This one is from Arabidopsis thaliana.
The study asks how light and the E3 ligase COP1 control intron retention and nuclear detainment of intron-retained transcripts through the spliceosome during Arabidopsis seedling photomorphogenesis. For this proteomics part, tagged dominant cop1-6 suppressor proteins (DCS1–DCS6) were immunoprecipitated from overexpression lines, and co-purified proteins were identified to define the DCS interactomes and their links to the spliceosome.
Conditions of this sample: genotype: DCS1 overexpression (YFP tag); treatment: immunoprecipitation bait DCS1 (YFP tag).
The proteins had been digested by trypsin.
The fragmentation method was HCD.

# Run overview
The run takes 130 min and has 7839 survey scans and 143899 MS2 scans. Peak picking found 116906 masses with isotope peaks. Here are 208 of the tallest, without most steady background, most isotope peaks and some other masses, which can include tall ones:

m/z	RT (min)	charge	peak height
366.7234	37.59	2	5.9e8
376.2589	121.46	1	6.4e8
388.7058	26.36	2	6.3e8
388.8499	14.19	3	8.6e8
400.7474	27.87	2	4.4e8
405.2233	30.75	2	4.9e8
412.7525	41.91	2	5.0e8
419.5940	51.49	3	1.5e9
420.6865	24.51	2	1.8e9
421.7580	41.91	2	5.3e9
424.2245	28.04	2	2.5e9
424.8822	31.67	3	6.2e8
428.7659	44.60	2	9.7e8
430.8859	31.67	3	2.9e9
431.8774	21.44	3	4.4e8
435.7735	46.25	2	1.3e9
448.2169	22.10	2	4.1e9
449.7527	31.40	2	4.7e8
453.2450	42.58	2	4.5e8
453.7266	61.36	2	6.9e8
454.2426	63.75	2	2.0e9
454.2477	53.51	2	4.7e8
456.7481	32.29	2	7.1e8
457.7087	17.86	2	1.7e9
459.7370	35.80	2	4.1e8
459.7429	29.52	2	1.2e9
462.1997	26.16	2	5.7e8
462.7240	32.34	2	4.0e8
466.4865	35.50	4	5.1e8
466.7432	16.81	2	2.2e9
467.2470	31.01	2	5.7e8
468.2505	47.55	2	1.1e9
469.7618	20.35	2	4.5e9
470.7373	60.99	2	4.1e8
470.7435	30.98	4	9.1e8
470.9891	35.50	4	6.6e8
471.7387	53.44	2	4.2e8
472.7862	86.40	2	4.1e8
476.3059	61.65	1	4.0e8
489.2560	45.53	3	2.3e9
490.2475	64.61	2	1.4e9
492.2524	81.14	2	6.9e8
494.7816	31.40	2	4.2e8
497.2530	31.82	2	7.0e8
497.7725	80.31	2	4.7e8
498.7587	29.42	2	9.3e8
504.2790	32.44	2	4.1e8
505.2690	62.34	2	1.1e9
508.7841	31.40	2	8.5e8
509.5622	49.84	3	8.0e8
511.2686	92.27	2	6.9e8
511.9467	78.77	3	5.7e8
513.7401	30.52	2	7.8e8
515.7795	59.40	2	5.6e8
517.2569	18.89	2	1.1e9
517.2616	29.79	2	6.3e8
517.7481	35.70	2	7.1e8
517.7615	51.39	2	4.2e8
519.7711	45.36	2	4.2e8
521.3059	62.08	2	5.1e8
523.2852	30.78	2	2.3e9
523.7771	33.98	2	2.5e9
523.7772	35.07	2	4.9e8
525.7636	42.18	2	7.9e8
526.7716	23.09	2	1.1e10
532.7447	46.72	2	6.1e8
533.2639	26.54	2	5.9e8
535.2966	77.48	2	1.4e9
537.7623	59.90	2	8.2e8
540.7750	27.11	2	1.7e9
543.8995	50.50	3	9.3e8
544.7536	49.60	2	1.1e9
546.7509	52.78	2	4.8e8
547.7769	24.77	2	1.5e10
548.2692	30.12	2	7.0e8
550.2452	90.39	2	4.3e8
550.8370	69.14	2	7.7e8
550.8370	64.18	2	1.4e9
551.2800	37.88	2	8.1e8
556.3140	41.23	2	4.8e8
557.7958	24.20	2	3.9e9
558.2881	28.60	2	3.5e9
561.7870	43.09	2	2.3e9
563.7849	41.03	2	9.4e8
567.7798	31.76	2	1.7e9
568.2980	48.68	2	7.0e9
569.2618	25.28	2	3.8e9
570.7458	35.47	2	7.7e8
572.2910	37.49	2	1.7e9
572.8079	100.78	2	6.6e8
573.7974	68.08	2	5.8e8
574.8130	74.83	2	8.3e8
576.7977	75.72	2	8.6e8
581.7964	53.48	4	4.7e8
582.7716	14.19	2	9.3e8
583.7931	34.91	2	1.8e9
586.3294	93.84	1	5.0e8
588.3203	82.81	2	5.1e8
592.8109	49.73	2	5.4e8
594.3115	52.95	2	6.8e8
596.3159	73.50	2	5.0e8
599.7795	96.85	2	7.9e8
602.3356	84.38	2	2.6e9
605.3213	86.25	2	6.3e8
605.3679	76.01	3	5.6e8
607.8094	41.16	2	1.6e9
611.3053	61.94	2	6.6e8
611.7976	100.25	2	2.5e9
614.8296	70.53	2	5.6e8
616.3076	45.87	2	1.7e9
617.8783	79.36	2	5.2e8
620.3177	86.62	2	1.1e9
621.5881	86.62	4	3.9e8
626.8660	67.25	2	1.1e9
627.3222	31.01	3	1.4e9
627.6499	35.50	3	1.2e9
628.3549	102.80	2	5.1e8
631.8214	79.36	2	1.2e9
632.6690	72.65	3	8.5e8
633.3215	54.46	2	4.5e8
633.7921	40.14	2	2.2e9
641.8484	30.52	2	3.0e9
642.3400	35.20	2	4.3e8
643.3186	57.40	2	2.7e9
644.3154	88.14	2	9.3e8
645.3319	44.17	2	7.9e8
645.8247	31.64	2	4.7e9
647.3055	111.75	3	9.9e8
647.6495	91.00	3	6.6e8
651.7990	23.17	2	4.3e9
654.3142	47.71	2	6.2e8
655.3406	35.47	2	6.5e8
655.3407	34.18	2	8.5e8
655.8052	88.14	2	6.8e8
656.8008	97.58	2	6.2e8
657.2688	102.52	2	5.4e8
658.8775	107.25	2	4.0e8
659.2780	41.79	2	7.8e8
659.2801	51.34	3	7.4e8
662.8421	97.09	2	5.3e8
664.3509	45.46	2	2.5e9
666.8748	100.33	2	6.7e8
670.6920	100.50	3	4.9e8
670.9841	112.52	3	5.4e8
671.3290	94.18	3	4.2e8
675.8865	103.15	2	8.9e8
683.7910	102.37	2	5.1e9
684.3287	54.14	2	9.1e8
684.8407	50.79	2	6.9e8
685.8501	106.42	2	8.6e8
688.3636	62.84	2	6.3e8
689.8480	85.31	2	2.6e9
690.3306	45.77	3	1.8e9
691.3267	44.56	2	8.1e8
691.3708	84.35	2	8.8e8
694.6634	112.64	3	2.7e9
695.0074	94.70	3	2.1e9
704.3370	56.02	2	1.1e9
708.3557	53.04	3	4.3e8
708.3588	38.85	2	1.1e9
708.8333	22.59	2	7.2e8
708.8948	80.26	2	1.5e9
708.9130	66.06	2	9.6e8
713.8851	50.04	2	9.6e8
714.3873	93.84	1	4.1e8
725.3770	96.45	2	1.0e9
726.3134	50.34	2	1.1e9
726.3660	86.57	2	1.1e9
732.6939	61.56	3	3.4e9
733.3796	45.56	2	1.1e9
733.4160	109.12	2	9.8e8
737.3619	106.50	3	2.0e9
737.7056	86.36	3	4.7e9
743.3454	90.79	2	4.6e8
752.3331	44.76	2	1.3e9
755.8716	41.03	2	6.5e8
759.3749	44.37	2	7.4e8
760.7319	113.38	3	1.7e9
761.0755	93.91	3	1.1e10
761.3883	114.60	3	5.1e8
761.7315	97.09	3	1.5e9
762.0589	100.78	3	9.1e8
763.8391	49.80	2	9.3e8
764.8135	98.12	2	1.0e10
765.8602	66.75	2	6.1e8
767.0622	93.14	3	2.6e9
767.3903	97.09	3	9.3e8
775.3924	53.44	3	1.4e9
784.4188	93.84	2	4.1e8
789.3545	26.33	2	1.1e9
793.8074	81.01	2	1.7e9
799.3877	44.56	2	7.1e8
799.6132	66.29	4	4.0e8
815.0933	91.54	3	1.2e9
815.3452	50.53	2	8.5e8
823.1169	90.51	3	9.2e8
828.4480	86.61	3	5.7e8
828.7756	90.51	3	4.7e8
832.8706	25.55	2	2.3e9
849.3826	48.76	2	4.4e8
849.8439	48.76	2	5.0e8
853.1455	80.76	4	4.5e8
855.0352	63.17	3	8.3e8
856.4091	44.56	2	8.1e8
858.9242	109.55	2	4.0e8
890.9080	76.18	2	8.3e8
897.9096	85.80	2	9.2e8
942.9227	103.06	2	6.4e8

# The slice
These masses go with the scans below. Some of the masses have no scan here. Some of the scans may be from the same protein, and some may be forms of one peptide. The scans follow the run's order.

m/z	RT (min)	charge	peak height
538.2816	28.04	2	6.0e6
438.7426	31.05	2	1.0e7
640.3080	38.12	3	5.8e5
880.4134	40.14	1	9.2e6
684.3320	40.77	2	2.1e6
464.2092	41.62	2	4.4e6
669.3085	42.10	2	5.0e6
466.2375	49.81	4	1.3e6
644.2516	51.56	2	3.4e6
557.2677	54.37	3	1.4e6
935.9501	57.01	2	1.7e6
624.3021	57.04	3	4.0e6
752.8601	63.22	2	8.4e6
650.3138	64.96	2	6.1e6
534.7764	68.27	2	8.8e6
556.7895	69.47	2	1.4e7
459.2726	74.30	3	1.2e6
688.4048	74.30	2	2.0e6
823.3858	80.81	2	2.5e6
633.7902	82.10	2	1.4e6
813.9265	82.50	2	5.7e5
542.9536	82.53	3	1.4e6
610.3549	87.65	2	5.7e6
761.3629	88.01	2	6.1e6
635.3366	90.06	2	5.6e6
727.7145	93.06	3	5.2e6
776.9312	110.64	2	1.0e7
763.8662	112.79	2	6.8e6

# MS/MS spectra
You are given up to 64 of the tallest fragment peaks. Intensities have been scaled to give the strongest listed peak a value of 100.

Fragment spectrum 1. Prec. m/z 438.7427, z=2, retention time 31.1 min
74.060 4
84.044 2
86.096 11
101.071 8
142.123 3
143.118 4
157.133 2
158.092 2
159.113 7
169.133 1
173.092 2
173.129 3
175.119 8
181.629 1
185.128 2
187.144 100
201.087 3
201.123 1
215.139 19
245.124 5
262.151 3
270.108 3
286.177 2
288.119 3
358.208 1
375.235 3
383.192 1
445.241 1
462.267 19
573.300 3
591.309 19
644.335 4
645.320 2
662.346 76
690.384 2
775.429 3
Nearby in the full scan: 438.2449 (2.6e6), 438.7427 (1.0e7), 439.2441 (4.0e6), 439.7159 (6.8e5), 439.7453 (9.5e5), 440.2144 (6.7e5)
Peak assignments:
| m/z | ion |
|---|---|
| 74.060 | a1 |
| 84.044 | imm. E-H2O |
| 86.096 | imm. L/I |
| 157.133 | int(LA-CO) |
| 158.092 | y1-NH3 |
| 173.092 | int(AE-CO) |
| 173.129 | int(SL-CO) |
| 175.119 | y1 |
| 185.128 | int(LA) |
| 187.144 | a2 |
| 201.087 | int(AE) |
| 201.123 | int(SL) |
| 215.139 | b2 |
| 245.124 | y2-NH3 |
| 262.151 | y2 |
| 270.108 | int(AES-H2O) |
| 286.177 | b3 |
| 288.119 | int(AES) |
| 358.208 | y3-NH3 |
| 375.235 | y3 |
| 445.241 | y4-NH3 |
| 462.267 | y4 |
| 573.300 | y5-H2O |
| 591.309 | y5 |
| 644.335 | y6-H2O |
| 645.320 | y6-NH3 |
| 662.346 | y6 |
| 775.429 | y7 |
Suggested sequence: TLAESLSR
Chance of being right: 99%
Also possible: nothing close
Source protein: At2g34560 (CCP1, O64691)

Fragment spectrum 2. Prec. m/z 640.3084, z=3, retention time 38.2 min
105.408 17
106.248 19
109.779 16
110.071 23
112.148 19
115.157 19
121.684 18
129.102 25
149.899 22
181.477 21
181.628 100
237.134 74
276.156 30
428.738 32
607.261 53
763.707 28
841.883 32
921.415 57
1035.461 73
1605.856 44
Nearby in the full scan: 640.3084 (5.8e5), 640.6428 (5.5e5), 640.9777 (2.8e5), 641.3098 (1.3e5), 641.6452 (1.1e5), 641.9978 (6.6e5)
Peak assignments:
| m/z | ion |
|---|---|
| 110.071 | imm. H |
| 129.102 | y1-H2O |
| 237.134 | b2 |
| 276.156 | y2 |
| 607.261 | y5 |
| 921.415 | y8 |
| 1035.461 | y9 |
Suggested sequence: VHGFKDTVNSNLSDEEK
Chance of being right: 90%
Also possible: nothing close
Source protein: Galactokinase (GAL1, Q9SEE5)

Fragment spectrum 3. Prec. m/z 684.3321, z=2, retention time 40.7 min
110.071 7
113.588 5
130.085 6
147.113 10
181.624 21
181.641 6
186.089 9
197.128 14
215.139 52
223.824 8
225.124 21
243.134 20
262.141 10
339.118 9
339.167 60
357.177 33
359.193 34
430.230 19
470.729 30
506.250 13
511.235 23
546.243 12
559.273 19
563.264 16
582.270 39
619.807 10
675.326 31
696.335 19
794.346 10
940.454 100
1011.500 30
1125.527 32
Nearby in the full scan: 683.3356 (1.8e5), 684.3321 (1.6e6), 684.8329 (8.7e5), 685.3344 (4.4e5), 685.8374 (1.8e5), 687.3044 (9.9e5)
Peak assignments:
| m/z | ion |
|---|---|
| 110.071 | imm. H |
| 130.085 | y1-NH3 |
| 147.113 | y1 |
| 186.089 | int(NA) |
| 215.139 | a2 |
| 225.124 | b2-H2O |
| 243.134 | b2 |
| 262.141 | y2 |
| 339.167 | b3-H2O |
| 357.177 | b3 |
| 359.193 | y3 |
| 430.230 | y4 |
| 470.729 | y8++ |
| 506.250 | y9++ |
| 559.273 | y5 |
| 563.264 | y10++ |
| 582.270 | int(PFHEA) |
| 619.807 | y11++ |
| 675.326 | parent-H2O++ |
| 696.335 | y6 |
| 940.454 | y8 |
| 1011.500 | y9 |
| 1125.527 | y10 |
Suggested sequence: ELNAPFHEAPDK
Chance of being right: 99%
Also possible: nothing close
Source protein: Pentatricopeptide repeat-containing protein At4g16390, chloroplastic (P67, Q8GWE0)

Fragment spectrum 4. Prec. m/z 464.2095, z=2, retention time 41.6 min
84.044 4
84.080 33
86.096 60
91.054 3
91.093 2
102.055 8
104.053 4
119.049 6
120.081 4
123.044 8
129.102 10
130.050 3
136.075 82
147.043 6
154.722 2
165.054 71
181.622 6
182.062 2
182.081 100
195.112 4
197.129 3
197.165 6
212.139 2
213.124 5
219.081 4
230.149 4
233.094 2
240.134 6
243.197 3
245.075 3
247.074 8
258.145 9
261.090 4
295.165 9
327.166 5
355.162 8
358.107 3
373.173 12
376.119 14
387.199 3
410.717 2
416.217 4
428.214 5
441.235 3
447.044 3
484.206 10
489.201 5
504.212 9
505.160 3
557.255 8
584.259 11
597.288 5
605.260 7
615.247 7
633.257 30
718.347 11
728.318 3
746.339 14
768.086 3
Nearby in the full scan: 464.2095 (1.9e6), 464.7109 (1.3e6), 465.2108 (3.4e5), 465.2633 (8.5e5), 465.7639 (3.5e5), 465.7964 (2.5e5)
Peak assignments:
| m/z | ion |
|---|---|
| 84.044 | imm. E-H2O |
| 84.080 | imm. K-NH3 |
| 86.096 | imm. L/I |
| 102.055 | imm. E |
| 104.053 | imm. M |
| 136.075 | imm. Y |
| 182.081 | y1 |
| 219.081 | int(DM-CO) |
| 230.149 | a2 |
| 233.094 | int(ME-CO) |
| 240.134 | b2-H2O |
| 245.075 | int(ED) |
| 247.074 | int(DM) |
| 258.145 | b2 |
| 261.090 | int(ME) |
| 295.165 | y2 |
| 355.162 | b3-H2O |
| 358.107 | int(EDM-H2O) |
| 373.173 | b3 |
| 376.119 | int(EDM) |
| 489.201 | int(DMEL) |
| 504.212 | b4 |
| 505.160 | int(EDME) |
| 605.260 | a5 |
| 615.247 | b5-H2O |
| 633.257 | b5 |
| 718.347 | a6 |
| 746.339 | b6 |
Suggested sequence: KEDMELY
Chance of being right: 95%
Also possible: nothing close
Source protein: Galactokinase (GAL1, Q9SEE5)

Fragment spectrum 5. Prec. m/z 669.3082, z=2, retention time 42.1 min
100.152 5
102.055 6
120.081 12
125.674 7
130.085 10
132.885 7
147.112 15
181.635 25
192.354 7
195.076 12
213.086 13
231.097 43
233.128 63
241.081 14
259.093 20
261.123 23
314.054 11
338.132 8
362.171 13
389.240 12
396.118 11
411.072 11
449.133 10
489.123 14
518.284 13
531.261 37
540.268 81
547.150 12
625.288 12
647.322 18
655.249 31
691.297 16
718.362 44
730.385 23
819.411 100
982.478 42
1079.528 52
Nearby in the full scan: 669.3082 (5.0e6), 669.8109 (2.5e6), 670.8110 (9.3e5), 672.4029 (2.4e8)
Peak assignments:
| m/z | ion |
|---|---|
| 102.055 | a1 |
| 130.085 | y1-NH3 |
| 147.112 | y1 |
| 231.097 | a2 |
| 233.128 | int(PY-CO) |
| 241.081 | b2-H2O |
| 259.093 | b2 |
| 261.123 | int(PY) |
| 338.132 | b3-H2O |
| 362.171 | int(PYT) |
| 389.240 | y3 |
| 518.284 | y4 |
| 531.261 | y9-H2O++ |
| 540.268 | y9++ |
| 647.322 | y5 |
| 691.297 | b6 |
| 718.362 | y6 |
| 819.411 | y7 |
| 982.478 | y8 |
| 1079.528 | y9 |
Suggested sequence: EEPYTAEEIEK
Chance of being right: 99%
Also possible: nothing close
Source protein: Galactokinase (GAL1, Q9SEE5)

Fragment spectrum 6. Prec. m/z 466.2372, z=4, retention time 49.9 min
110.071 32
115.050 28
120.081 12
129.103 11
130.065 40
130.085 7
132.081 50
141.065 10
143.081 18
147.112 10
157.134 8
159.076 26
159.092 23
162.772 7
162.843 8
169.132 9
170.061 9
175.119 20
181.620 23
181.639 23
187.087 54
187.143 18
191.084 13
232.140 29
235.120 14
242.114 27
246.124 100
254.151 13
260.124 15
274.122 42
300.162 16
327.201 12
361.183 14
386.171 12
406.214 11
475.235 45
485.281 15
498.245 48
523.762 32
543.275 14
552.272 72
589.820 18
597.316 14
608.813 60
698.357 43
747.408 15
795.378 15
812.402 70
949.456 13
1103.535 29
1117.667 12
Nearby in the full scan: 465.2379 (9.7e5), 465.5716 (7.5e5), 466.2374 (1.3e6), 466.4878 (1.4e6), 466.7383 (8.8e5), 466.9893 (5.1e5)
Peak assignments:
| m/z | ion |
|---|---|
| 110.071 | imm. H |
| 141.065 | int(TG-H2O) |
| 159.076 | int(TG) |
| 159.092 | imm. W |
| 175.119 | y1 |
| 232.140 | y2 |
| 235.120 | int(PH) |
| 242.114 | int(TGT-H2O) |
| 246.124 | a2 |
| 260.124 | int(TGT) |
| 274.122 | b2 |
| 361.183 | y3 |
| 406.214 | y11+++ |
| 475.235 | y8++ |
| 498.245 | y4 |
| 523.762 | y9++ |
| 543.275 | y10-H2O++ |
| 552.272 | y10++ |
| 597.316 | y5 |
| 608.813 | y11++ |
| 698.357 | y6 |
| 795.378 | y7-NH3 |
| 812.402 | y7 |
| 949.456 | y8 |
| 1103.535 | y10 |
Suggested sequence: SWTGTIIGPHNTVHEGR
Chance of being right: 99%
Also possible: nothing close
Source protein: Ubiquitin-conjugating enzyme E2 variant 1D (UEV1D, Q9SVD7) (or a close relative)

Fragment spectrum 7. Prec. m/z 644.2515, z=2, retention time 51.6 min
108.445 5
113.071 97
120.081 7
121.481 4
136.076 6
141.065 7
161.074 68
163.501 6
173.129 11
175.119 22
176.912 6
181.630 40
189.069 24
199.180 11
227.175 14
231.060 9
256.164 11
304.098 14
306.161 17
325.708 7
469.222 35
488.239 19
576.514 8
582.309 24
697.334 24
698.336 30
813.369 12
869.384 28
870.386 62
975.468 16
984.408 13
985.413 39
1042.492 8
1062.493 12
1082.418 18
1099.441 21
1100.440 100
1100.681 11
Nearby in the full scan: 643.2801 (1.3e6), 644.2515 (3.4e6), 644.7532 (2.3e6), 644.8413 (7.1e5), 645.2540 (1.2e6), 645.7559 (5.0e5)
Peak assignments:
| m/z | ion |
|---|---|
| 136.076 | imm. Y |
| 161.074 | a2 |
| 175.119 | y1 |
| 189.069 | b2 |
| 304.098 | b3 |
| 306.161 | y2 |
| 469.222 | y3 |
| 582.309 | y4 |
| 697.334 | y5 |
| 869.384 | y7 |
| 984.408 | y8 |
| 1082.418 | y9-NH3 |
| 1099.441 | y9 |
Suggested sequence: GMDDGDDIYMR
Chance of being right: 99%
Also possible: nothing close
Source protein: Ubiquitin-conjugating enzyme E2 variant 1D (UEV1D, Q9SVD7) (or a close relative)

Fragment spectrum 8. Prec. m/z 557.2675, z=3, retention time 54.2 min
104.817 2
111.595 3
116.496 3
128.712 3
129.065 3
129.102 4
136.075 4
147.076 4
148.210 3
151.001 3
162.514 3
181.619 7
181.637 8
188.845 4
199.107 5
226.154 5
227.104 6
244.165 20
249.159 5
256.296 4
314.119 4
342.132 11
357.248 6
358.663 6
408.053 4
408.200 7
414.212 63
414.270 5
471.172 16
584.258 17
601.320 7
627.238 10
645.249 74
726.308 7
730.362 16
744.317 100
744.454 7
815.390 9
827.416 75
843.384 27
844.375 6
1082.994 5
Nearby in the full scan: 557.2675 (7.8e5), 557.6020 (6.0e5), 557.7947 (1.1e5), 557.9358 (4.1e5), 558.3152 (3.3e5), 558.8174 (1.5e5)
Peak assignments:
| m/z | ion |
|---|---|
| 129.102 | y1-H2O |
| 199.107 | int(PE-CO) |
| 226.154 | y2-H2O |
| 227.104 | int(PE) |
| 244.165 | y2 |
| 314.119 | b5-H2O++ |
| 342.132 | int(PED) |
| 357.248 | y3 |
| 414.212 | y7++ |
| 471.172 | int(PEDE) |
| 584.258 | int(PEDEL) |
| 601.320 | y5 |
| 627.238 | b5-H2O |
| 645.249 | b5 |
| 726.308 | b6-H2O |
| 730.362 | y6 |
| 744.317 | b6 |
| 815.390 | a7 |
| 827.416 | y7 |
| 843.384 | b7 |
Suggested sequence: EDREDVVPEDELPK
Chance of being right: 99%
Also possible: nothing close
Source protein: At2g34560 (CCP1, O64691)

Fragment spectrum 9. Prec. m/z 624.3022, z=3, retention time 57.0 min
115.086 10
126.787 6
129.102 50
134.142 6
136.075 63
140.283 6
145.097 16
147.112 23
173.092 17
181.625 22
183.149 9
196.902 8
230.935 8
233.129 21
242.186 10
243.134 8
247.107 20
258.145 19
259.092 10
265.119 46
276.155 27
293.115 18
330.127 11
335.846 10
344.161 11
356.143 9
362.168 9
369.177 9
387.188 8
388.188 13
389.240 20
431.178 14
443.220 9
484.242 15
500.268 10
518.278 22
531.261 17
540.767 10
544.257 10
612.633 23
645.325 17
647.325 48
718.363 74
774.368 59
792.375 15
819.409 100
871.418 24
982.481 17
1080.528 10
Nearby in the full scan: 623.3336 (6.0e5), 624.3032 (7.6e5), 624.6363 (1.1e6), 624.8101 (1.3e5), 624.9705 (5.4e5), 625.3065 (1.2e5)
Against scan 5, this peptide measures about 533.28 Da heavier. Shared peaks include scan 5's y1, y3, y4, y5, y6, y7 and y8. Shifted by that mass: scan 5's b2 to 792.375 (b6 here).
Peak assignments:
| m/z | ion |
|---|---|
| 129.102 | y1-H2O |
| 136.075 | imm. Y |
| 145.097 | int(TA-CO) |
| 147.112 | y1 |
| 173.092 | int(TA) |
| 242.186 | int(LK) |
| 243.134 | int(EI) |
| 258.145 | y2-H2O |
| 259.092 | int(EE) |
| 265.119 | a2 |
| 276.155 | y2 |
| 293.115 | b2 |
| 330.127 | int(AEE) |
| 344.161 | int(PYT-H2O) |
| 356.143 | int(EEP) |
| 362.168 | int(PYT) |
| 369.177 | int(KEE-H2O) |
| 387.188 | int(KEE) |
| 388.188 | b3-H2O |
| 389.240 | y3 |
| 431.178 | int(TAEE) |
| 484.242 | int(KEEP) |
| 500.268 | y4-H2O |
| 518.278 | y4 |
| 531.261 | y9-H2O++ |
| 645.325 | b5-H2O |
| 647.325 | y5 |
| 718.363 | y6 |
| 774.368 | b6-H2O |
| 792.375 | b6 |
| 819.409 | y7 |
| 871.418 | y14++ |
| 982.481 | y8 |
Suggested sequence: EYLKEEPYTAEEIEK
Chance of being right: 99%
Also possible: nothing close
Source protein: Galactokinase (GAL1, Q9SEE5)

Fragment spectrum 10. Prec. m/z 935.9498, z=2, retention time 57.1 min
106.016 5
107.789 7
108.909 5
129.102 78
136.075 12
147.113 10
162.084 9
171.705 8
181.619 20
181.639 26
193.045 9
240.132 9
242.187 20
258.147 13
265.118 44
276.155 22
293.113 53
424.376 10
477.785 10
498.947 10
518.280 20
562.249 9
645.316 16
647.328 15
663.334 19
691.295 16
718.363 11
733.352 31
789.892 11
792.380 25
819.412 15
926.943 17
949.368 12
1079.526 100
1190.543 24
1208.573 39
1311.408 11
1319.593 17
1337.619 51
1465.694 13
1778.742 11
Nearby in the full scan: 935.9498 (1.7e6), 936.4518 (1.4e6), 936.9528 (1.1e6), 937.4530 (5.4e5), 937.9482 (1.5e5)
Same neutral mass as scan 9, in a different charge state and at about the same time. Shared peaks include scan 9's b2, b6, y1, y2, y4, y5, y6 and y7.
Peak assignments:
| m/z | ion |
|---|---|
| 129.102 | y1-H2O |
| 136.075 | imm. Y |
| 147.113 | y1 |
| 242.187 | int(LK) |
| 258.147 | y2-H2O |
| 265.118 | a2 |
| 276.155 | y2 |
| 293.113 | b2 |
| 518.280 | y4 |
| 562.249 | int(PYTAE) |
| 645.316 | b5-H2O |
| 647.328 | y5 |
| 663.334 | b5 |
| 691.295 | int(PYTAEE) |
| 718.363 | y6 |
| 733.352 | y12++ |
| 789.892 | y13++ |
| 792.380 | b6 |
| 819.412 | y7 |
| 926.943 | parent-H2O++ |
| 1079.526 | y9 |
| 1190.543 | y10-H2O |
| 1208.573 | y10 |
| 1319.593 | y11-H2O |
| 1337.619 | y11 |
| 1465.694 | y12 |
Suggested sequence: EYLKEEPYTAEEIEK
Chance of being right: 99%
Also possible: nothing close
Source protein: Galactokinase (GAL1, Q9SEE5)

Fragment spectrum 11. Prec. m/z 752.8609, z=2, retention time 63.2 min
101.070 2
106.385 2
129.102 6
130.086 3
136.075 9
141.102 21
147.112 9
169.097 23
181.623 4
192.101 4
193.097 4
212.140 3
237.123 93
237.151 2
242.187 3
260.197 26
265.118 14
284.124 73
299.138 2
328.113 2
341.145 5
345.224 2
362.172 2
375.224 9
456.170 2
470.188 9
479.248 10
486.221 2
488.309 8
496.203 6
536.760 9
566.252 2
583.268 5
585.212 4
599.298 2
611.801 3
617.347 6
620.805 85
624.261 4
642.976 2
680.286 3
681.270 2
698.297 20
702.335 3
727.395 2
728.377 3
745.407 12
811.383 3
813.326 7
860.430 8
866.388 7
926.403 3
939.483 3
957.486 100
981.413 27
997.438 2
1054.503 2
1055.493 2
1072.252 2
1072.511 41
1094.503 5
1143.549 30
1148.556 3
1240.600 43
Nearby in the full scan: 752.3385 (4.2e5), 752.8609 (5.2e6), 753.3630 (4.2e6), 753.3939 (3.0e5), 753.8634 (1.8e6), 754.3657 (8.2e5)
Peak assignments:
| m/z | ion |
|---|---|
| 101.070 | imm. Q |
| 129.102 | y1-H2O |
| 130.086 | y1-NH3 |
| 136.075 | imm. Y |
| 141.102 | int(PA-CO) |
| 147.112 | y1 |
| 169.097 | int(PA) |
| 237.123 | a2 |
| 242.187 | y2-H2O |
| 260.197 | y2 |
| 265.118 | b2 |
| 284.124 | int(PAD) |
| 328.113 | int(DPD) |
| 341.145 | int(PDQ) |
| 362.172 | b3 |
| 375.224 | y3 |
| 456.170 | int(DPDQ) |
| 470.188 | int(PDQE) |
| 479.248 | y8++ |
| 486.221 | int(DQEI) |
| 488.309 | y4 |
| 496.203 | int(PADPD) |
| 536.760 | y9++ |
| 583.268 | int(PDQEI) |
| 611.801 | y11-H2O++ |
| 617.347 | y5 |
| 620.805 | y11++ |
| 624.261 | int(PADPDQ) |
| 698.297 | int(PDQEID) |
| 702.335 | y12++ |
| 727.395 | y6-H2O |
| 728.377 | y6-NH3 |
| 745.407 | y6 |
| 860.430 | y7 |
| 939.483 | y8-H2O |
| 957.486 | y8 |
| 1054.503 | y9-H2O |
| 1055.493 | y9-NH3 |
| 1072.511 | y9 |
| 1143.549 | y10 |
| 1240.600 | y11 |
Suggested sequence: TYPADPDQEIDLK
Chance of being right: 99%
Also possible: nothing close
Source protein: Galactokinase (GAL1, Q9SEE5)

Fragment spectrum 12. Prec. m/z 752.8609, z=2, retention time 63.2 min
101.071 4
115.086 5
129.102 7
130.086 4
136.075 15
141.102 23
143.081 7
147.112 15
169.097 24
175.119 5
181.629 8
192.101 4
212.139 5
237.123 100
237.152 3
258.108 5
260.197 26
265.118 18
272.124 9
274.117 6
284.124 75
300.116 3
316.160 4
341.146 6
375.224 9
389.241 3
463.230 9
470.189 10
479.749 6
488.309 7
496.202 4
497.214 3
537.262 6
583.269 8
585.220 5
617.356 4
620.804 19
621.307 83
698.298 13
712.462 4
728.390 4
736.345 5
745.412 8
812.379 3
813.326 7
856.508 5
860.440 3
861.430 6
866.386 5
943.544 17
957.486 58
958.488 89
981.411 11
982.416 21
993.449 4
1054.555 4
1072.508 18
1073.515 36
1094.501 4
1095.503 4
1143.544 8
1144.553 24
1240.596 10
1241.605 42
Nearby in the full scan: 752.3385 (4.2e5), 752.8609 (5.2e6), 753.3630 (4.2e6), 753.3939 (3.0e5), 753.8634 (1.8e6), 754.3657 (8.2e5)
The same precursor as scan 11 and at about the same time. Shared peaks include that scan's y5, y6, y7, y8, y9, y10, y11 and y11++.
Peak assignments:
| m/z | ion |
|---|---|
| 101.071 | imm. Q |
| 129.102 | y1-H2O |
| 130.086 | y1-NH3 |
| 136.075 | imm. Y |
| 147.112 | y1 |
| 237.123 | a2 |
| 260.197 | y2 |
| 265.118 | b2 |
| 284.124 | int(PAD) |
| 341.146 | int(PDQ) |
| 375.224 | y3 |
| 470.189 | int(PDQE) |
| 488.309 | y4 |
| 496.202 | int(PADPD) |
| 583.269 | int(PDQEI) |
| 617.356 | y5 |
| 620.804 | y11++ |
| 698.298 | int(PDQEID) |
| 728.390 | y6-NH3 |
| 745.412 | y6 |
| 860.440 | y7 |
| 957.486 | y8 |
| 1072.508 | y9 |
| 1143.544 | y10 |
| 1240.596 | y11 |
Suggested sequence: TYPADPDQEIDLK
Chance of being right: 99%
Also possible: nothing close
Source protein: Galactokinase (GAL1, Q9SEE5)

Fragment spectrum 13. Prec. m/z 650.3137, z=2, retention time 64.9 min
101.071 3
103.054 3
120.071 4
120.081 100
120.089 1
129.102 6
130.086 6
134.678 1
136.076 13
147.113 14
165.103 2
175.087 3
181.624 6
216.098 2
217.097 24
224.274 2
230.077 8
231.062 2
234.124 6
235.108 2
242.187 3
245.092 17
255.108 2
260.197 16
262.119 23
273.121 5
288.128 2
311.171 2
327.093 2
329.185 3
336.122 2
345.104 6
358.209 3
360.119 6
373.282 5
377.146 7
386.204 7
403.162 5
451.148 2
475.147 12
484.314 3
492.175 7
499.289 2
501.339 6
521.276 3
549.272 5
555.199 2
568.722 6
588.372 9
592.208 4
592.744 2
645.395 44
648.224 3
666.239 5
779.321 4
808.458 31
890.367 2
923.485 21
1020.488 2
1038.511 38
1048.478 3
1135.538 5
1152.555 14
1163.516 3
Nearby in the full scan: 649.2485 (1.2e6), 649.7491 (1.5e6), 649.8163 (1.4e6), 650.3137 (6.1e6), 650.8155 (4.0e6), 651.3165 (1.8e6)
Peak assignments:
| m/z | ion |
|---|---|
| 101.071 | imm. Q |
| 120.081 | imm. F |
| 129.102 | y1-H2O |
| 130.086 | y1-NH3 |
| 136.076 | imm. Y |
| 147.113 | y1 |
| 216.098 | int(SQ) |
| 230.077 | int(ND) |
| 231.062 | int(DD) |
| 234.124 | a2 |
| 242.187 | y2-H2O |
| 245.092 | b2-NH3 |
| 255.108 | int(GSQ-H2O) |
| 260.197 | y2 |
| 262.119 | b2 |
| 273.121 | int(GSQ) |
| 311.171 | int(SQI-H2O) |
| 329.185 | int(SQI) |
| 336.122 | int(DYG) |
| 345.104 | int(NDD) |
| 360.119 | b3-NH3 |
| 373.282 | y3 |
| 377.146 | b3 |
| 386.204 | int(GSQI) |
| 451.148 | int(DDYG) |
| 475.147 | b4-NH3 |
| 484.314 | y4-NH3 |
| 492.175 | b4 |
| 501.339 | y4 |
| 588.372 | y5 |
| 645.395 | y6 |
| 808.458 | y7 |
| 923.485 | y8 |
| 1038.511 | y9 |
| 1135.538 | y10-NH3 |
| 1152.555 | y10 |
Suggested sequence: FNDDYGSQILK
Chance of being right: 99%
Also possible: nothing close
Source protein: At2g34560 (CCP1, O64691)

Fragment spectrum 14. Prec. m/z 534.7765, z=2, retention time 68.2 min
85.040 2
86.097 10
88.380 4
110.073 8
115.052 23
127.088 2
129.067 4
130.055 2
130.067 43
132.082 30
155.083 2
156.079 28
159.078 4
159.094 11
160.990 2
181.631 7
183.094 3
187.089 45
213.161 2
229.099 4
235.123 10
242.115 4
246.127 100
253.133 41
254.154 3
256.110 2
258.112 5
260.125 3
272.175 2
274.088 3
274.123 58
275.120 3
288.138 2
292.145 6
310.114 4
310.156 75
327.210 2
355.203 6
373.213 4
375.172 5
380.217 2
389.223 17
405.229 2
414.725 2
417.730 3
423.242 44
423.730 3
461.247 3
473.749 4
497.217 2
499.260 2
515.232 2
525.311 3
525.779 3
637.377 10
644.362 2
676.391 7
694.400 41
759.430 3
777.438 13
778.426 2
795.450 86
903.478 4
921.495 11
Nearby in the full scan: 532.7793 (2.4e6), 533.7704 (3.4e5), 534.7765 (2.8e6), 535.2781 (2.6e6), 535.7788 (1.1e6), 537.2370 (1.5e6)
Relative to scan 6, this peptide measures about 793.38 Da lighter. The peaks in common include that scan's b2. Shifted by that mass: that scan's y8 to 156.079 (y1 here), y10 to 310.156 (y3 here).
Peak assignments:
| m/z | ion |
|---|---|
| 86.097 | imm. L/I |
| 110.073 | imm. H |
| 127.088 | int(GP-CO) |
| 155.083 | int(GP) |
| 156.079 | y1 |
| 159.078 | int(TG) |
| 159.094 | imm. W |
| 235.123 | y2-H2O |
| 246.127 | a2 |
| 253.133 | y2 |
| 256.110 | b2-H2O |
| 274.123 | b2 |
| 288.138 | int(WT) |
| 292.145 | y3-H2O |
| 310.156 | y3 |
| 373.213 | int(TGTI) |
| 375.172 | b3 |
| 389.223 | y8-H2O++ |
| 405.229 | y4-H2O |
| 423.242 | y4 |
| 515.232 | b5-H2O |
| 525.779 | parent-H2O++ |
| 637.377 | y6 |
| 676.391 | y7-H2O |
| 694.400 | y7 |
| 777.438 | y8-H2O |
| 795.450 | y8 |
Suggested sequence: SWTGTIIGPH
Chance of being right: 95%
Also possible: nothing close
Source protein: Ubiquitin-conjugating enzyme E2 variant 1D (UEV1D, Q9SVD7) (or a close relative)

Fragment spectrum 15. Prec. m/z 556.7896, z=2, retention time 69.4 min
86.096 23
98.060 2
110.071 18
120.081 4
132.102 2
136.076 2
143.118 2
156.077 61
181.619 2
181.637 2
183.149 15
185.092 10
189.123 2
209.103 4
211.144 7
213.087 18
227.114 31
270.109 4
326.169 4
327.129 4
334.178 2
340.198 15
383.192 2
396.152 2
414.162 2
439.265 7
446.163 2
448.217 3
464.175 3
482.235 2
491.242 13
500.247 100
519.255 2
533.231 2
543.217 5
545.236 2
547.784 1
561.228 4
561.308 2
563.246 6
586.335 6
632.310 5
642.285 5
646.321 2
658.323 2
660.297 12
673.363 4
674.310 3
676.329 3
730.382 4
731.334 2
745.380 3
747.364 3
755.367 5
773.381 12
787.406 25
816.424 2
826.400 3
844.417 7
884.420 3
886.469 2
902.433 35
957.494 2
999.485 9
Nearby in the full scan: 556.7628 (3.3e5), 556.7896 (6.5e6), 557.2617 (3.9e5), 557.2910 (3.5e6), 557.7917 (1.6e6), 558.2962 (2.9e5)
Peak assignments:
| m/z | ion |
|---|---|
| 86.096 | imm. L/I |
| 110.071 | imm. H |
| 120.081 | imm. F |
| 156.077 | y1 |
| 183.149 | a2 |
| 185.092 | int(PD-CO) |
| 209.103 | y2-H2O |
| 211.144 | b2 |
| 213.087 | int(PD) |
| 227.114 | y2 |
| 270.109 | int(PDG) |
| 326.169 | b3 |
| 327.129 | int(PDGG) |
| 340.198 | y3 |
| 383.192 | b4 |
| 414.162 | int(PDGGS) |
| 439.265 | y4 |
| 491.242 | y10-H2O++ |
| 500.247 | y10++ |
| 547.784 | parent-H2O++ |
| 561.228 | int(PDGGSF) |
| 586.335 | y5 |
| 646.321 | a7 |
| 673.363 | y6 |
| 674.310 | b7 |
| 730.382 | y7 |
| 745.380 | a8 |
| 755.367 | b8-H2O |
| 773.381 | b8 |
| 787.406 | y8 |
| 884.420 | y9-H2O |
| 886.469 | b9 |
| 902.433 | y9 |
| 957.494 | b10 |
| 999.485 | y10 |
Suggested sequence: LPDGGSFVIAH
Chance of being right: 99%
Also possible: nothing close
Source protein: Galactokinase (GAL1, Q9SEE5)

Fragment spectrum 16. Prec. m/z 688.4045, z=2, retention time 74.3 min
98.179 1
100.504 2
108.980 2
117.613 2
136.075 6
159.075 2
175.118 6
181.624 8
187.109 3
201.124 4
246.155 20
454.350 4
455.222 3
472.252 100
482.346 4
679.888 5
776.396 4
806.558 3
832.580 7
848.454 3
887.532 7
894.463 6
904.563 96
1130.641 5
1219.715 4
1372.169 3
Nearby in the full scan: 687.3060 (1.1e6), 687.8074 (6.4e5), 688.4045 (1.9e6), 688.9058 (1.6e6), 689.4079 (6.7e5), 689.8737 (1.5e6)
Peak assignments:
| m/z | ion |
|---|---|
| 175.118 | y1 |
| 246.155 | y2 |
| 454.350 | a4 |
| 455.222 | y4-NH3 |
| 472.252 | y4 |
| 482.346 | b4 |
| 679.888 | parent-NH3++ |
| 887.532 | b8-NH3 |
| 894.463 | y8 |
| 904.563 | b8 |
| 1130.641 | b10 |
| 1219.715 | y11 |
Suggested sequence: RILVPLPDPEAR
Chance of being right: 90%
Also possible: nothing close
Source protein: At2g34560 (CCP1, O64691)

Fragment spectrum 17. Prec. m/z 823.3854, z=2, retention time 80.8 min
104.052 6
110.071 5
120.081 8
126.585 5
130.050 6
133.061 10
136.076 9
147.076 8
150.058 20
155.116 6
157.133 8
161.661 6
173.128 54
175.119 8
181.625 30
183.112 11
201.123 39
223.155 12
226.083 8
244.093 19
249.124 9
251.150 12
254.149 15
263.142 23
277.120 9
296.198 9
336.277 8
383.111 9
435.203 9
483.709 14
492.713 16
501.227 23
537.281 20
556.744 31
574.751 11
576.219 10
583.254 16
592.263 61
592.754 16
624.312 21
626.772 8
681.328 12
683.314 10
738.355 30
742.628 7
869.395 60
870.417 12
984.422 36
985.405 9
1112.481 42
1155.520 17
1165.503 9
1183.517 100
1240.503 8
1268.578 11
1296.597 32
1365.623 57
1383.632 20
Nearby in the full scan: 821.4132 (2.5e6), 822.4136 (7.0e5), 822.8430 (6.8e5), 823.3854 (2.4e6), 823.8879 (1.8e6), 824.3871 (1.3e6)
Peak assignments:
| m/z | ion |
|---|---|
| 104.052 | imm. M |
| 110.071 | imm. H |
| 150.058 | y1 |
| 173.128 | int(IS-CO) |
| 183.112 | int(IS-H2O) |
| 201.123 | int(IS) |
| 223.155 | a2 |
| 244.093 | int(DQ) |
| 251.150 | b2 |
| 263.142 | y2 |
| 435.203 | b9++ |
| 483.709 | b10-H2O++ |
| 492.713 | b10++ |
| 537.281 | b5 |
| 556.744 | b11++ |
| 583.254 | b12-H2O++ |
| 592.263 | b12++ |
| 624.312 | b6 |
| 681.328 | b7 |
| 683.314 | b14-H2O++ |
| 738.355 | b8 |
| 869.395 | b9 |
| 984.422 | b10 |
| 1112.481 | b11 |
| 1155.520 | a12 |
| 1165.503 | b12-H2O |
| 1183.517 | b12 |
| 1296.597 | b13 |
| 1365.623 | b14-H2O |
| 1383.632 | b14 |
Suggested sequence: HIGTQSGGMDQAISIM
Chance of being right: 99%
Also possible: nothing close
Source protein: Galactokinase (GAL1, Q9SEE5)

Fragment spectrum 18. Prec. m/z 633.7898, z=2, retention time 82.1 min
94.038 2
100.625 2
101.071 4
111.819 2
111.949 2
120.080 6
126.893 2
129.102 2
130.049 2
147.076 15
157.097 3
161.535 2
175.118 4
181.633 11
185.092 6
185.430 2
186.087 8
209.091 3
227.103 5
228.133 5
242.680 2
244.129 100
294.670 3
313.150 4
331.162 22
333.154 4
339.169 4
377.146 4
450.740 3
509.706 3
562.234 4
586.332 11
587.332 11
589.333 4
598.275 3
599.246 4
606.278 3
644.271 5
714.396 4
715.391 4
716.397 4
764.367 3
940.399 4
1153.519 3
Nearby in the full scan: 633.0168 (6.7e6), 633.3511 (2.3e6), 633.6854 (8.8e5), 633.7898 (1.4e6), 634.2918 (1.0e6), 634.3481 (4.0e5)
Peak assignments:
| m/z | ion |
|---|---|
| 101.071 | imm. Q |
| 120.080 | imm. F |
| 130.049 | y1-NH3 |
| 147.076 | y1 |
| 157.097 | int(SP-CO) |
| 185.092 | int(SP) |
| 186.087 | b2 |
| 227.103 | y2-NH3 |
| 244.129 | y2 |
| 313.150 | y3-H2O |
| 331.162 | y3 |
| 333.154 | b3 |
| 377.146 | int(FND) |
| 562.234 | b5 |
| 606.278 | y6 |
| 644.271 | b6-NH3 |
Suggested sequence: ANFNDVFGASPQ
Chance of being right: 99%
Also possible: nothing close
Source protein: Galactokinase (GAL1, Q9SEE5)

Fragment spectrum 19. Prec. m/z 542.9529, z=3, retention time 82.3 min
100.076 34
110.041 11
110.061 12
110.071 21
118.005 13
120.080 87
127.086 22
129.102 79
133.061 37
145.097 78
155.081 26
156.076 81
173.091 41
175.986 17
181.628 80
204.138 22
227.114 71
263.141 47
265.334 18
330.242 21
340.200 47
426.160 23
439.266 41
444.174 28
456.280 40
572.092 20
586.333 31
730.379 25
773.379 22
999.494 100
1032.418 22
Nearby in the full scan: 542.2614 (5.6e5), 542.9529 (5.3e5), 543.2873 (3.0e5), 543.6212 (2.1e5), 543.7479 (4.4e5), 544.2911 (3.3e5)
Against scan 15, this peptide measures about 514.27 Da heavier. Recurring here: that scan's y1, y2, y3, y4, y5, y7 and y10.
Peak assignments:
| m/z | ion |
|---|---|
| 110.071 | imm. H |
| 120.080 | imm. F |
| 145.097 | a2 |
| 155.081 | b2-H2O |
| 156.076 | y1 |
| 173.091 | b2 |
| 227.114 | y2 |
| 340.200 | y3 |
| 439.266 | y4 |
| 456.280 | int(DVKL) |
| 586.333 | y5 |
| 730.379 | y7 |
| 999.494 | y10 |
Suggested sequence: ATDVKLPDGGSFVIAH
Chance of being right: 99%
Also possible: nothing close
Source protein: Galactokinase (GAL1, Q9SEE5)

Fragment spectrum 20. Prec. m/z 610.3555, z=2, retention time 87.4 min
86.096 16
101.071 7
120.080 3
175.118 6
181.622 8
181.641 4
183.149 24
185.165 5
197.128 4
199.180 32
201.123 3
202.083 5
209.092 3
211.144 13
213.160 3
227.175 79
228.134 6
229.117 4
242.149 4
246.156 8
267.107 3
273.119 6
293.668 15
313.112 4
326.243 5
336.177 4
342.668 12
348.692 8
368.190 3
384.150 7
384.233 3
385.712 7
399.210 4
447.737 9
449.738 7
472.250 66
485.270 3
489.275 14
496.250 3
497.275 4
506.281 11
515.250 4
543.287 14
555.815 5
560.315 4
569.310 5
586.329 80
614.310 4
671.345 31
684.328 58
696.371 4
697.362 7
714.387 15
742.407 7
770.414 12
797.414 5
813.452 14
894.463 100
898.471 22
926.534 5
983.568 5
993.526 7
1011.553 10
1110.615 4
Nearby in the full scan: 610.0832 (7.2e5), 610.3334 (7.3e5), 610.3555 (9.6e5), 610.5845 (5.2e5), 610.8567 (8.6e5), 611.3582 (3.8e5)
Against scan 16, the neutral mass is about 156.10 Da lighter. Shared peaks include that scan's y1, y2, y4 and y8. Moved by the same mass: that scan's b4 to 326.243 (b3 here).
Peak assignments:
| m/z | ion |
|---|---|
| 86.096 | imm. L/I |
| 175.118 | y1 |
| 183.149 | int(PL-CO) |
| 185.165 | int(LV-CO) |
| 197.128 | int(VP) |
| 199.180 | a2 |
| 211.144 | int(PL) |
| 213.160 | int(LV) |
| 227.175 | b2 |
| 246.156 | y2 |
| 326.243 | b3 |
| 342.668 | y6++ |
| 399.210 | y7++ |
| 447.737 | y8++ |
| 472.250 | y4 |
| 497.275 | y9++ |
| 684.328 | y6 |
| 797.414 | y7 |
| 894.463 | y8 |
| 993.526 | y9 |
Suggested sequence: ILVPLPDPEAR
Chance of being right: 99%
Also possible: nothing close
Source protein: At2g34560 (CCP1, O64691)

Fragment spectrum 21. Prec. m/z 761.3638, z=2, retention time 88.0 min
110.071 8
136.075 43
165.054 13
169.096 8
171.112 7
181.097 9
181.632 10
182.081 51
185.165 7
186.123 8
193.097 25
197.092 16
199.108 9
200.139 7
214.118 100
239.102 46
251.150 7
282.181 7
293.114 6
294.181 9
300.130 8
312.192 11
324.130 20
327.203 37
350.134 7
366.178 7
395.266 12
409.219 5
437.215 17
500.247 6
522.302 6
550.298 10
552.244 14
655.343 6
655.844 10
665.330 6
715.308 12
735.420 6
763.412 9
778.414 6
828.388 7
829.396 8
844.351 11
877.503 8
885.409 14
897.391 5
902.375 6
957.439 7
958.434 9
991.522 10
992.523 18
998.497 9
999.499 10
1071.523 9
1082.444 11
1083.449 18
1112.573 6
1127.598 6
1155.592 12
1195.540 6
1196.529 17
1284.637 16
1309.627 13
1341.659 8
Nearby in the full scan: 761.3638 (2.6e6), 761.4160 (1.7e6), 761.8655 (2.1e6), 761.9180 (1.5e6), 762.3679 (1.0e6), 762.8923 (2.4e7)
Peak assignments:
| m/z | ion |
|---|---|
| 110.071 | imm. H |
| 136.075 | imm. Y |
| 171.112 | int(IG) |
| 182.081 | y1 |
| 186.123 | a2 |
| 197.092 | b2-NH3 |
| 214.118 | b2 |
| 239.102 | y2 |
| 251.150 | int(HI) |
| 293.114 | int(YE) |
| 324.130 | int(GEH) |
| 327.203 | b3 |
| 350.134 | y3-H2O |
| 366.178 | int(HID) |
| 437.215 | int(IGEH) |
| 735.420 | a7 |
| 763.412 | b7 |
| 991.522 | b9 |
| 1082.444 | y9 |
| 1195.540 | y10 |
Suggested sequence: VNLIGEHIDYEGY
Chance of being right: 99%
Also possible: nothing close
Source protein: Galactokinase (GAL1, Q9SEE5)

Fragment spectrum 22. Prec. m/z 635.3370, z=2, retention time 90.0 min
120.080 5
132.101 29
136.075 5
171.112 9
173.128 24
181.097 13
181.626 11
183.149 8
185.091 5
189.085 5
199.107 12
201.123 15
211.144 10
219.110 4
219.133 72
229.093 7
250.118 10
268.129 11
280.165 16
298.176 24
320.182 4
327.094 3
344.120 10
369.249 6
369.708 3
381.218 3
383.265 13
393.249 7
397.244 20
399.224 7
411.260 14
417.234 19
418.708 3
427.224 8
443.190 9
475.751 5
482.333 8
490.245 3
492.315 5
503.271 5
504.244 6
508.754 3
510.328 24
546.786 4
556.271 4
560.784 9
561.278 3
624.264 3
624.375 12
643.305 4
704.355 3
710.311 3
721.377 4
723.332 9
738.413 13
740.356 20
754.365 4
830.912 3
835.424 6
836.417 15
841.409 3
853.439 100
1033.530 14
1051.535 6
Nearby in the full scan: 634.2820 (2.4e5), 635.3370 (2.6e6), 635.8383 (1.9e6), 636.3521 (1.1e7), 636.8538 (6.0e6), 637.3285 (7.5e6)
Peak assignments:
| m/z | ion |
|---|---|
| 132.101 | y1 |
| 171.112 | int(PT-CO) |
| 181.097 | int(PT-H2O) |
| 183.149 | a2 |
| 185.091 | int(PS) |
| 189.085 | int(TS) |
| 199.107 | int(PT) |
| 201.123 | y2-H2O |
| 211.144 | b2 |
| 219.133 | y2 |
| 229.093 | int(NN) |
| 280.165 | b3-H2O |
| 298.176 | b3 |
| 320.182 | y3 |
| 344.120 | int(NND) |
| 383.265 | a4 |
| 393.249 | b4-H2O |
| 397.244 | int(PSIV) |
| 399.224 | y4-H2O |
| 411.260 | b4 |
| 417.234 | y4 |
| 443.190 | int(VNND) |
| 482.333 | a5 |
| 492.315 | b5-H2O |
| 510.328 | b5 |
| 624.375 | b6 |
| 738.413 | b7 |
| 835.424 | b8-H2O |
| 836.417 | b8-NH3 |
| 841.409 | y8-H2O |
| 853.439 | b8 |
| 1033.530 | b10-H2O |
| 1051.535 | b10 |
Suggested sequence: LPSIVNNDPTSL
Chance of being right: 95%
Also possible: PLSIVNNDPTSL 5%
These differ by one swap of neighbours.
Source protein: Galactokinase (GAL1, Q9SEE5)

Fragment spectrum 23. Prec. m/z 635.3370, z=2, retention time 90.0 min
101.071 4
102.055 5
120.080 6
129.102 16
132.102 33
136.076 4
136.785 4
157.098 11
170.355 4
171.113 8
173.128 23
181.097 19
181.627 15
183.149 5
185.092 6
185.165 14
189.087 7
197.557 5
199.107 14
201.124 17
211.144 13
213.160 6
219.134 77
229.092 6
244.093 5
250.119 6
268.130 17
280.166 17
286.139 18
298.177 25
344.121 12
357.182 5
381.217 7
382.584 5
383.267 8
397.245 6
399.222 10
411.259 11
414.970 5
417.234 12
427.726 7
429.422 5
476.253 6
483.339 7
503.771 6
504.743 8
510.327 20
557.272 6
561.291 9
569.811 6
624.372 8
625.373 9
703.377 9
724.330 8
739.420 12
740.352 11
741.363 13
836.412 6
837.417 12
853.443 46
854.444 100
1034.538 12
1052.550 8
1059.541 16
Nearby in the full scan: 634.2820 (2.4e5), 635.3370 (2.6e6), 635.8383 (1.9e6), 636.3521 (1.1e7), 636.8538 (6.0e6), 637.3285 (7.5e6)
The same precursor as scan 22 and at about the same time. Shared peaks include that scan's b3, b4, b5, b6, b8, y1, y2 and y4.
Peak assignments:
| m/z | ion |
|---|---|
| 132.102 | y1 |
| 183.149 | a2 |
| 201.124 | y2-H2O |
| 211.144 | b2 |
| 219.134 | y2 |
| 268.130 | int(PTS-H2O) |
| 280.166 | b3-H2O |
| 286.139 | int(PTS) |
| 298.177 | b3 |
| 344.121 | int(NND) |
| 383.267 | a4 |
| 397.245 | int(PSIV) |
| 399.222 | y4-H2O |
| 411.259 | b4 |
| 417.234 | y4 |
| 510.327 | b5 |
| 624.372 | b6 |
| 836.412 | b8-NH3 |
| 853.443 | b8 |
| 1059.541 | y10 |
Suggested sequence: LPSIVNNDPTSL
Chance of being right: 99%
Also possible: nothing close
Source protein: Galactokinase (GAL1, Q9SEE5)

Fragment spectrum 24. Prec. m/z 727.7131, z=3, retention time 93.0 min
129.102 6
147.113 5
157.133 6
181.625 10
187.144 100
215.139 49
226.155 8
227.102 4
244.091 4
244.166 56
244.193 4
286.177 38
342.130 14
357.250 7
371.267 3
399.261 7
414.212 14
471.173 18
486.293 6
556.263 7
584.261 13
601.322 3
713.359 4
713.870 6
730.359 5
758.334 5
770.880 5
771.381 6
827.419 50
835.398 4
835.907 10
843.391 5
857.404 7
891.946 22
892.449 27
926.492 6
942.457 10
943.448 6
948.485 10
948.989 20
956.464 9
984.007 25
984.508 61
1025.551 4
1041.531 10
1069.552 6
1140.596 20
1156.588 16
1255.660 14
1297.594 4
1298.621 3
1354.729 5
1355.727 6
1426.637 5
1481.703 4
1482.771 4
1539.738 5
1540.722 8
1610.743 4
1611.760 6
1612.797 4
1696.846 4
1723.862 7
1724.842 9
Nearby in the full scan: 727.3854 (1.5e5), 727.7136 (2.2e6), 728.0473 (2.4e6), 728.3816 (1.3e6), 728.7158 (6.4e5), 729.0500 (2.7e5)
Relative to scan 8, this peptide measures about 511.34 Da heavier. Recurring here: that scan's y2, y3, y5, y6, y7 and y7++. Moved by the same mass: that scan's b5 to 1156.588 (b10 here), b6 to 1255.660 (b11 here), b7 to 1354.729 (b12 here).
Peak assignments:
| m/z | ion |
|---|---|
| 129.102 | y1-H2O |
| 147.113 | y1 |
| 187.144 | a2 |
| 215.139 | b2 |
| 226.155 | y2-H2O |
| 227.102 | int(PE) |
| 244.166 | y2 |
| 286.177 | b3 |
| 342.130 | int(PED) |
| 357.250 | y3 |
| 371.267 | a4 |
| 399.261 | b4 |
| 414.212 | y7++ |
| 471.173 | int(PEDE) |
| 486.293 | y4 |
| 584.261 | int(PEDEL) |
| 601.322 | y5 |
| 713.359 | y12++ |
| 730.359 | y6 |
| 770.880 | y13++ |
| 771.381 | y13++ isotope |
| 827.419 | y7 |
| 835.398 | y14++ |
| 891.946 | y15++ |
| 892.449 | y15++ isotope |
| 926.492 | y8 |
| 948.485 | y16++ |
| 948.989 | y16++ isotope |
| 984.007 | y17++ |
| 1025.551 | y9 |
| 1140.596 | y10 |
| 1156.588 | b10 |
| 1255.660 | b11 |
| 1354.729 | b12 |
| 1355.727 | b12 isotope |
Suggested sequence: TLAILEDREDVVPEDELPK
Chance of being right: 99%
Also possible: nothing close
Source protein: At2g34560 (CCP1, O64691)

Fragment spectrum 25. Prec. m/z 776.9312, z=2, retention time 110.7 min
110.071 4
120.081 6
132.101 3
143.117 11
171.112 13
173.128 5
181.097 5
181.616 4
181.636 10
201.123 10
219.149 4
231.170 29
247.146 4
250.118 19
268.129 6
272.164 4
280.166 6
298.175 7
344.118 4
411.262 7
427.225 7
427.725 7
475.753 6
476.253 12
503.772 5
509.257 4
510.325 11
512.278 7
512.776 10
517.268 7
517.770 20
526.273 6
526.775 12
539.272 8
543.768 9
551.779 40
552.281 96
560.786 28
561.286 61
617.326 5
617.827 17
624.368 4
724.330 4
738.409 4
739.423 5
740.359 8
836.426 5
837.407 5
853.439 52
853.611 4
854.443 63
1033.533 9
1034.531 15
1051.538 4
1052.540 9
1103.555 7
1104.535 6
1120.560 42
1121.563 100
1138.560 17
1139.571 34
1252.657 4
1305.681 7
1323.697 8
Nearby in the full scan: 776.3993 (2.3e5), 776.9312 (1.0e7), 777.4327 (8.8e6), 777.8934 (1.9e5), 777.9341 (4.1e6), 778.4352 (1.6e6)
Compared with scan 22, the neutral mass is about 283.19 Da heavier. Recurring here: that scan's b3, b4, b5, b6, b7, b8, b10 and y1.
Peak assignments:
| m/z | ion |
|---|---|
| 132.101 | y1 |
| 231.170 | y2 |
| 280.166 | b3-H2O |
| 298.175 | b3 |
| 344.118 | int(NND) |
| 411.262 | b4 |
| 510.325 | b5 |
| 624.368 | b6 |
| 738.409 | b7 |
| 853.439 | b8 |
| 1033.533 | b10-H2O |
| 1051.538 | b10 |
| 1120.560 | b11-H2O |
| 1138.560 | b11 |
Suggested sequence: LPSIVNNDPTSLAVL
Chance of being right: 98%
Also possible: nothing close
Source protein: Galactokinase (GAL1, Q9SEE5)

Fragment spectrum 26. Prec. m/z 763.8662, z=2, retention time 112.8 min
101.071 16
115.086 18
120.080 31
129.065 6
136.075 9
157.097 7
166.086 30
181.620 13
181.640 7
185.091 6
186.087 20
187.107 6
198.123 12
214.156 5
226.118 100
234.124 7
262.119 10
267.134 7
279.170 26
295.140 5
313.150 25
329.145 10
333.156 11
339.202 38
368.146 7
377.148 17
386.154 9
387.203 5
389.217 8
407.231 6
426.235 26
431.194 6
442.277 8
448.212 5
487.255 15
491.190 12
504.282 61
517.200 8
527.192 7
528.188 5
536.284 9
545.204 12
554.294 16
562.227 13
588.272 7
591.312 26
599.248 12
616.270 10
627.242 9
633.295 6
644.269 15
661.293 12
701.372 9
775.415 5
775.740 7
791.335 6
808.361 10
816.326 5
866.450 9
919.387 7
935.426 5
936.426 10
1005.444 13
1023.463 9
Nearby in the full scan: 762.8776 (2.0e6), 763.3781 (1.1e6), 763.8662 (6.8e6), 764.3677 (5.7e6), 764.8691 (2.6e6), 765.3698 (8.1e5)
Relative to scan 18, the neutral mass is about 260.15 Da heavier. The peaks in common include scan 18's b2, b3 and b5. Moved by the same mass: scan 18's y1 to 407.231 (y3 here), y2 to 504.282 (y4 here), y3 to 591.312 (y5 here), y6 to 866.450 (y8 here).
Peak assignments:
| m/z | ion |
|---|---|
| 101.071 | imm. Q |
| 120.080 | imm. F |
| 129.065 | int(GA) |
| 157.097 | int(SP-CO) |
| 166.086 | y1 |
| 185.091 | int(SP) |
| 186.087 | b2 |
| 198.123 | int(PQ-CO) |
| 226.118 | int(PQ) |
| 234.124 | int(NF-CO) |
| 262.119 | int(NF) |
| 279.170 | y2 |
| 295.140 | int(SPQ-H2O) |
| 313.150 | int(SPQ) |
| 329.145 | int(NDV) |
| 333.156 | b3 |
| 339.202 | int(PQL) |
| 377.148 | int(FND) |
| 389.217 | y3-H2O |
| 407.231 | y3 |
| 426.235 | int(SPQL) |
| 487.255 | y4-NH3 |
| 491.190 | int(NFND) |
| 504.282 | y4 |
| 545.204 | b5-NH3 |
| 562.227 | b5 |
| 591.312 | y5 |
| 633.295 | a6 |
| 644.269 | b6-NH3 |
| 661.293 | b6 |
| 701.372 | y7-H2O |
| 791.335 | b7-NH3 |
| 808.361 | b7 |
| 866.450 | y8 |
| 919.387 | b9-NH3 |
| 936.426 | b9 |
| 1005.444 | b10-H2O |
| 1023.463 | b10 |
Suggested sequence: ANFNDVFGASPQLF
Chance of being right: 99%
Also possible: nothing close
Source protein: Galactokinase (GAL1, Q9SEE5)

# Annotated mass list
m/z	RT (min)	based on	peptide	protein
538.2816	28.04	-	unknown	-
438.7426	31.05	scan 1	TLAESLSR	CCP1
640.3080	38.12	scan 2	VHGFKDTVNSNLSDEEK	GAL1
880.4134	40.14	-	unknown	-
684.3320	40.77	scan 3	ELNAPFHEAPDK	P67
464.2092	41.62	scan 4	KEDMELY	GAL1
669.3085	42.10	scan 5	EEPYTAEEIEK	GAL1
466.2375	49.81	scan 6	SWTGTIIGPHNTVHEGR	UEV1D (or a close relative)
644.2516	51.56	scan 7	GMDDGDDIYMR	UEV1D (or a close relative)
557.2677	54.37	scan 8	EDREDVVPEDELPK	CCP1
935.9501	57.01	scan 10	EYLKEEPYTAEEIEK	GAL1
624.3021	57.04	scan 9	EYLKEEPYTAEEIEK	GAL1
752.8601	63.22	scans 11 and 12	TYPADPDQEIDLK	GAL1
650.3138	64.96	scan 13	FNDDYGSQILK	CCP1
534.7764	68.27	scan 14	SWTGTIIGPH	UEV1D (or a close relative)
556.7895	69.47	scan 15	LPDGGSFVIAH	GAL1
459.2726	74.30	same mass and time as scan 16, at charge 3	RILVPLPDPEAR	CCP1
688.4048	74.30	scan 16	RILVPLPDPEAR	CCP1
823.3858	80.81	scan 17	HIGTQSGGMDQAISIM	GAL1
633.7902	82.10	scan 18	ANFNDVFGASPQ	GAL1
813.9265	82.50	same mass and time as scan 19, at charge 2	ATDVKLPDGGSFVIAH	GAL1
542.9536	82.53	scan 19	ATDVKLPDGGSFVIAH	GAL1
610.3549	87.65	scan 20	ILVPLPDPEAR	CCP1
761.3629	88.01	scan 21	VNLIGEHIDYEGY	GAL1
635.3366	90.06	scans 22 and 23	LPSIVNNDPTSL	GAL1
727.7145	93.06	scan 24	TLAILEDREDVVPEDELPK	CCP1
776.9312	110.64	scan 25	LPSIVNNDPTSLAVL	GAL1
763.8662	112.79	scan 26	ANFNDVFGASPQLF	GAL1

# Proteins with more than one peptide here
- Scans 1, 8, 13, 16, 20 and 24: 6 peptides of At2g34560 (CCP1, O64691). These scans cover residues 84-91, 266-277, 326-344 and 374-384 of its 384 residues.
- Scans 2, 4, 5, 9, 10, 11, 12, 15, 17, 18, 19, 21, 22, 23, 25 and 26: 13 peptides of Galactokinase (GAL1, Q9SEE5). These scans cover residues 37-50, 57-69, 106-118, 201-216, 232-247, 319-333, 339-353, 375-391 and 475-481 of its 496 residues.
- Scans 6, 7 and 14: 3 peptides of Ubiquitin-conjugating enzyme E2 variant 1D (UEV1D, Q9SVD7). These scans cover residues 37-64 of its 146 residues. Each could also come from a close relative.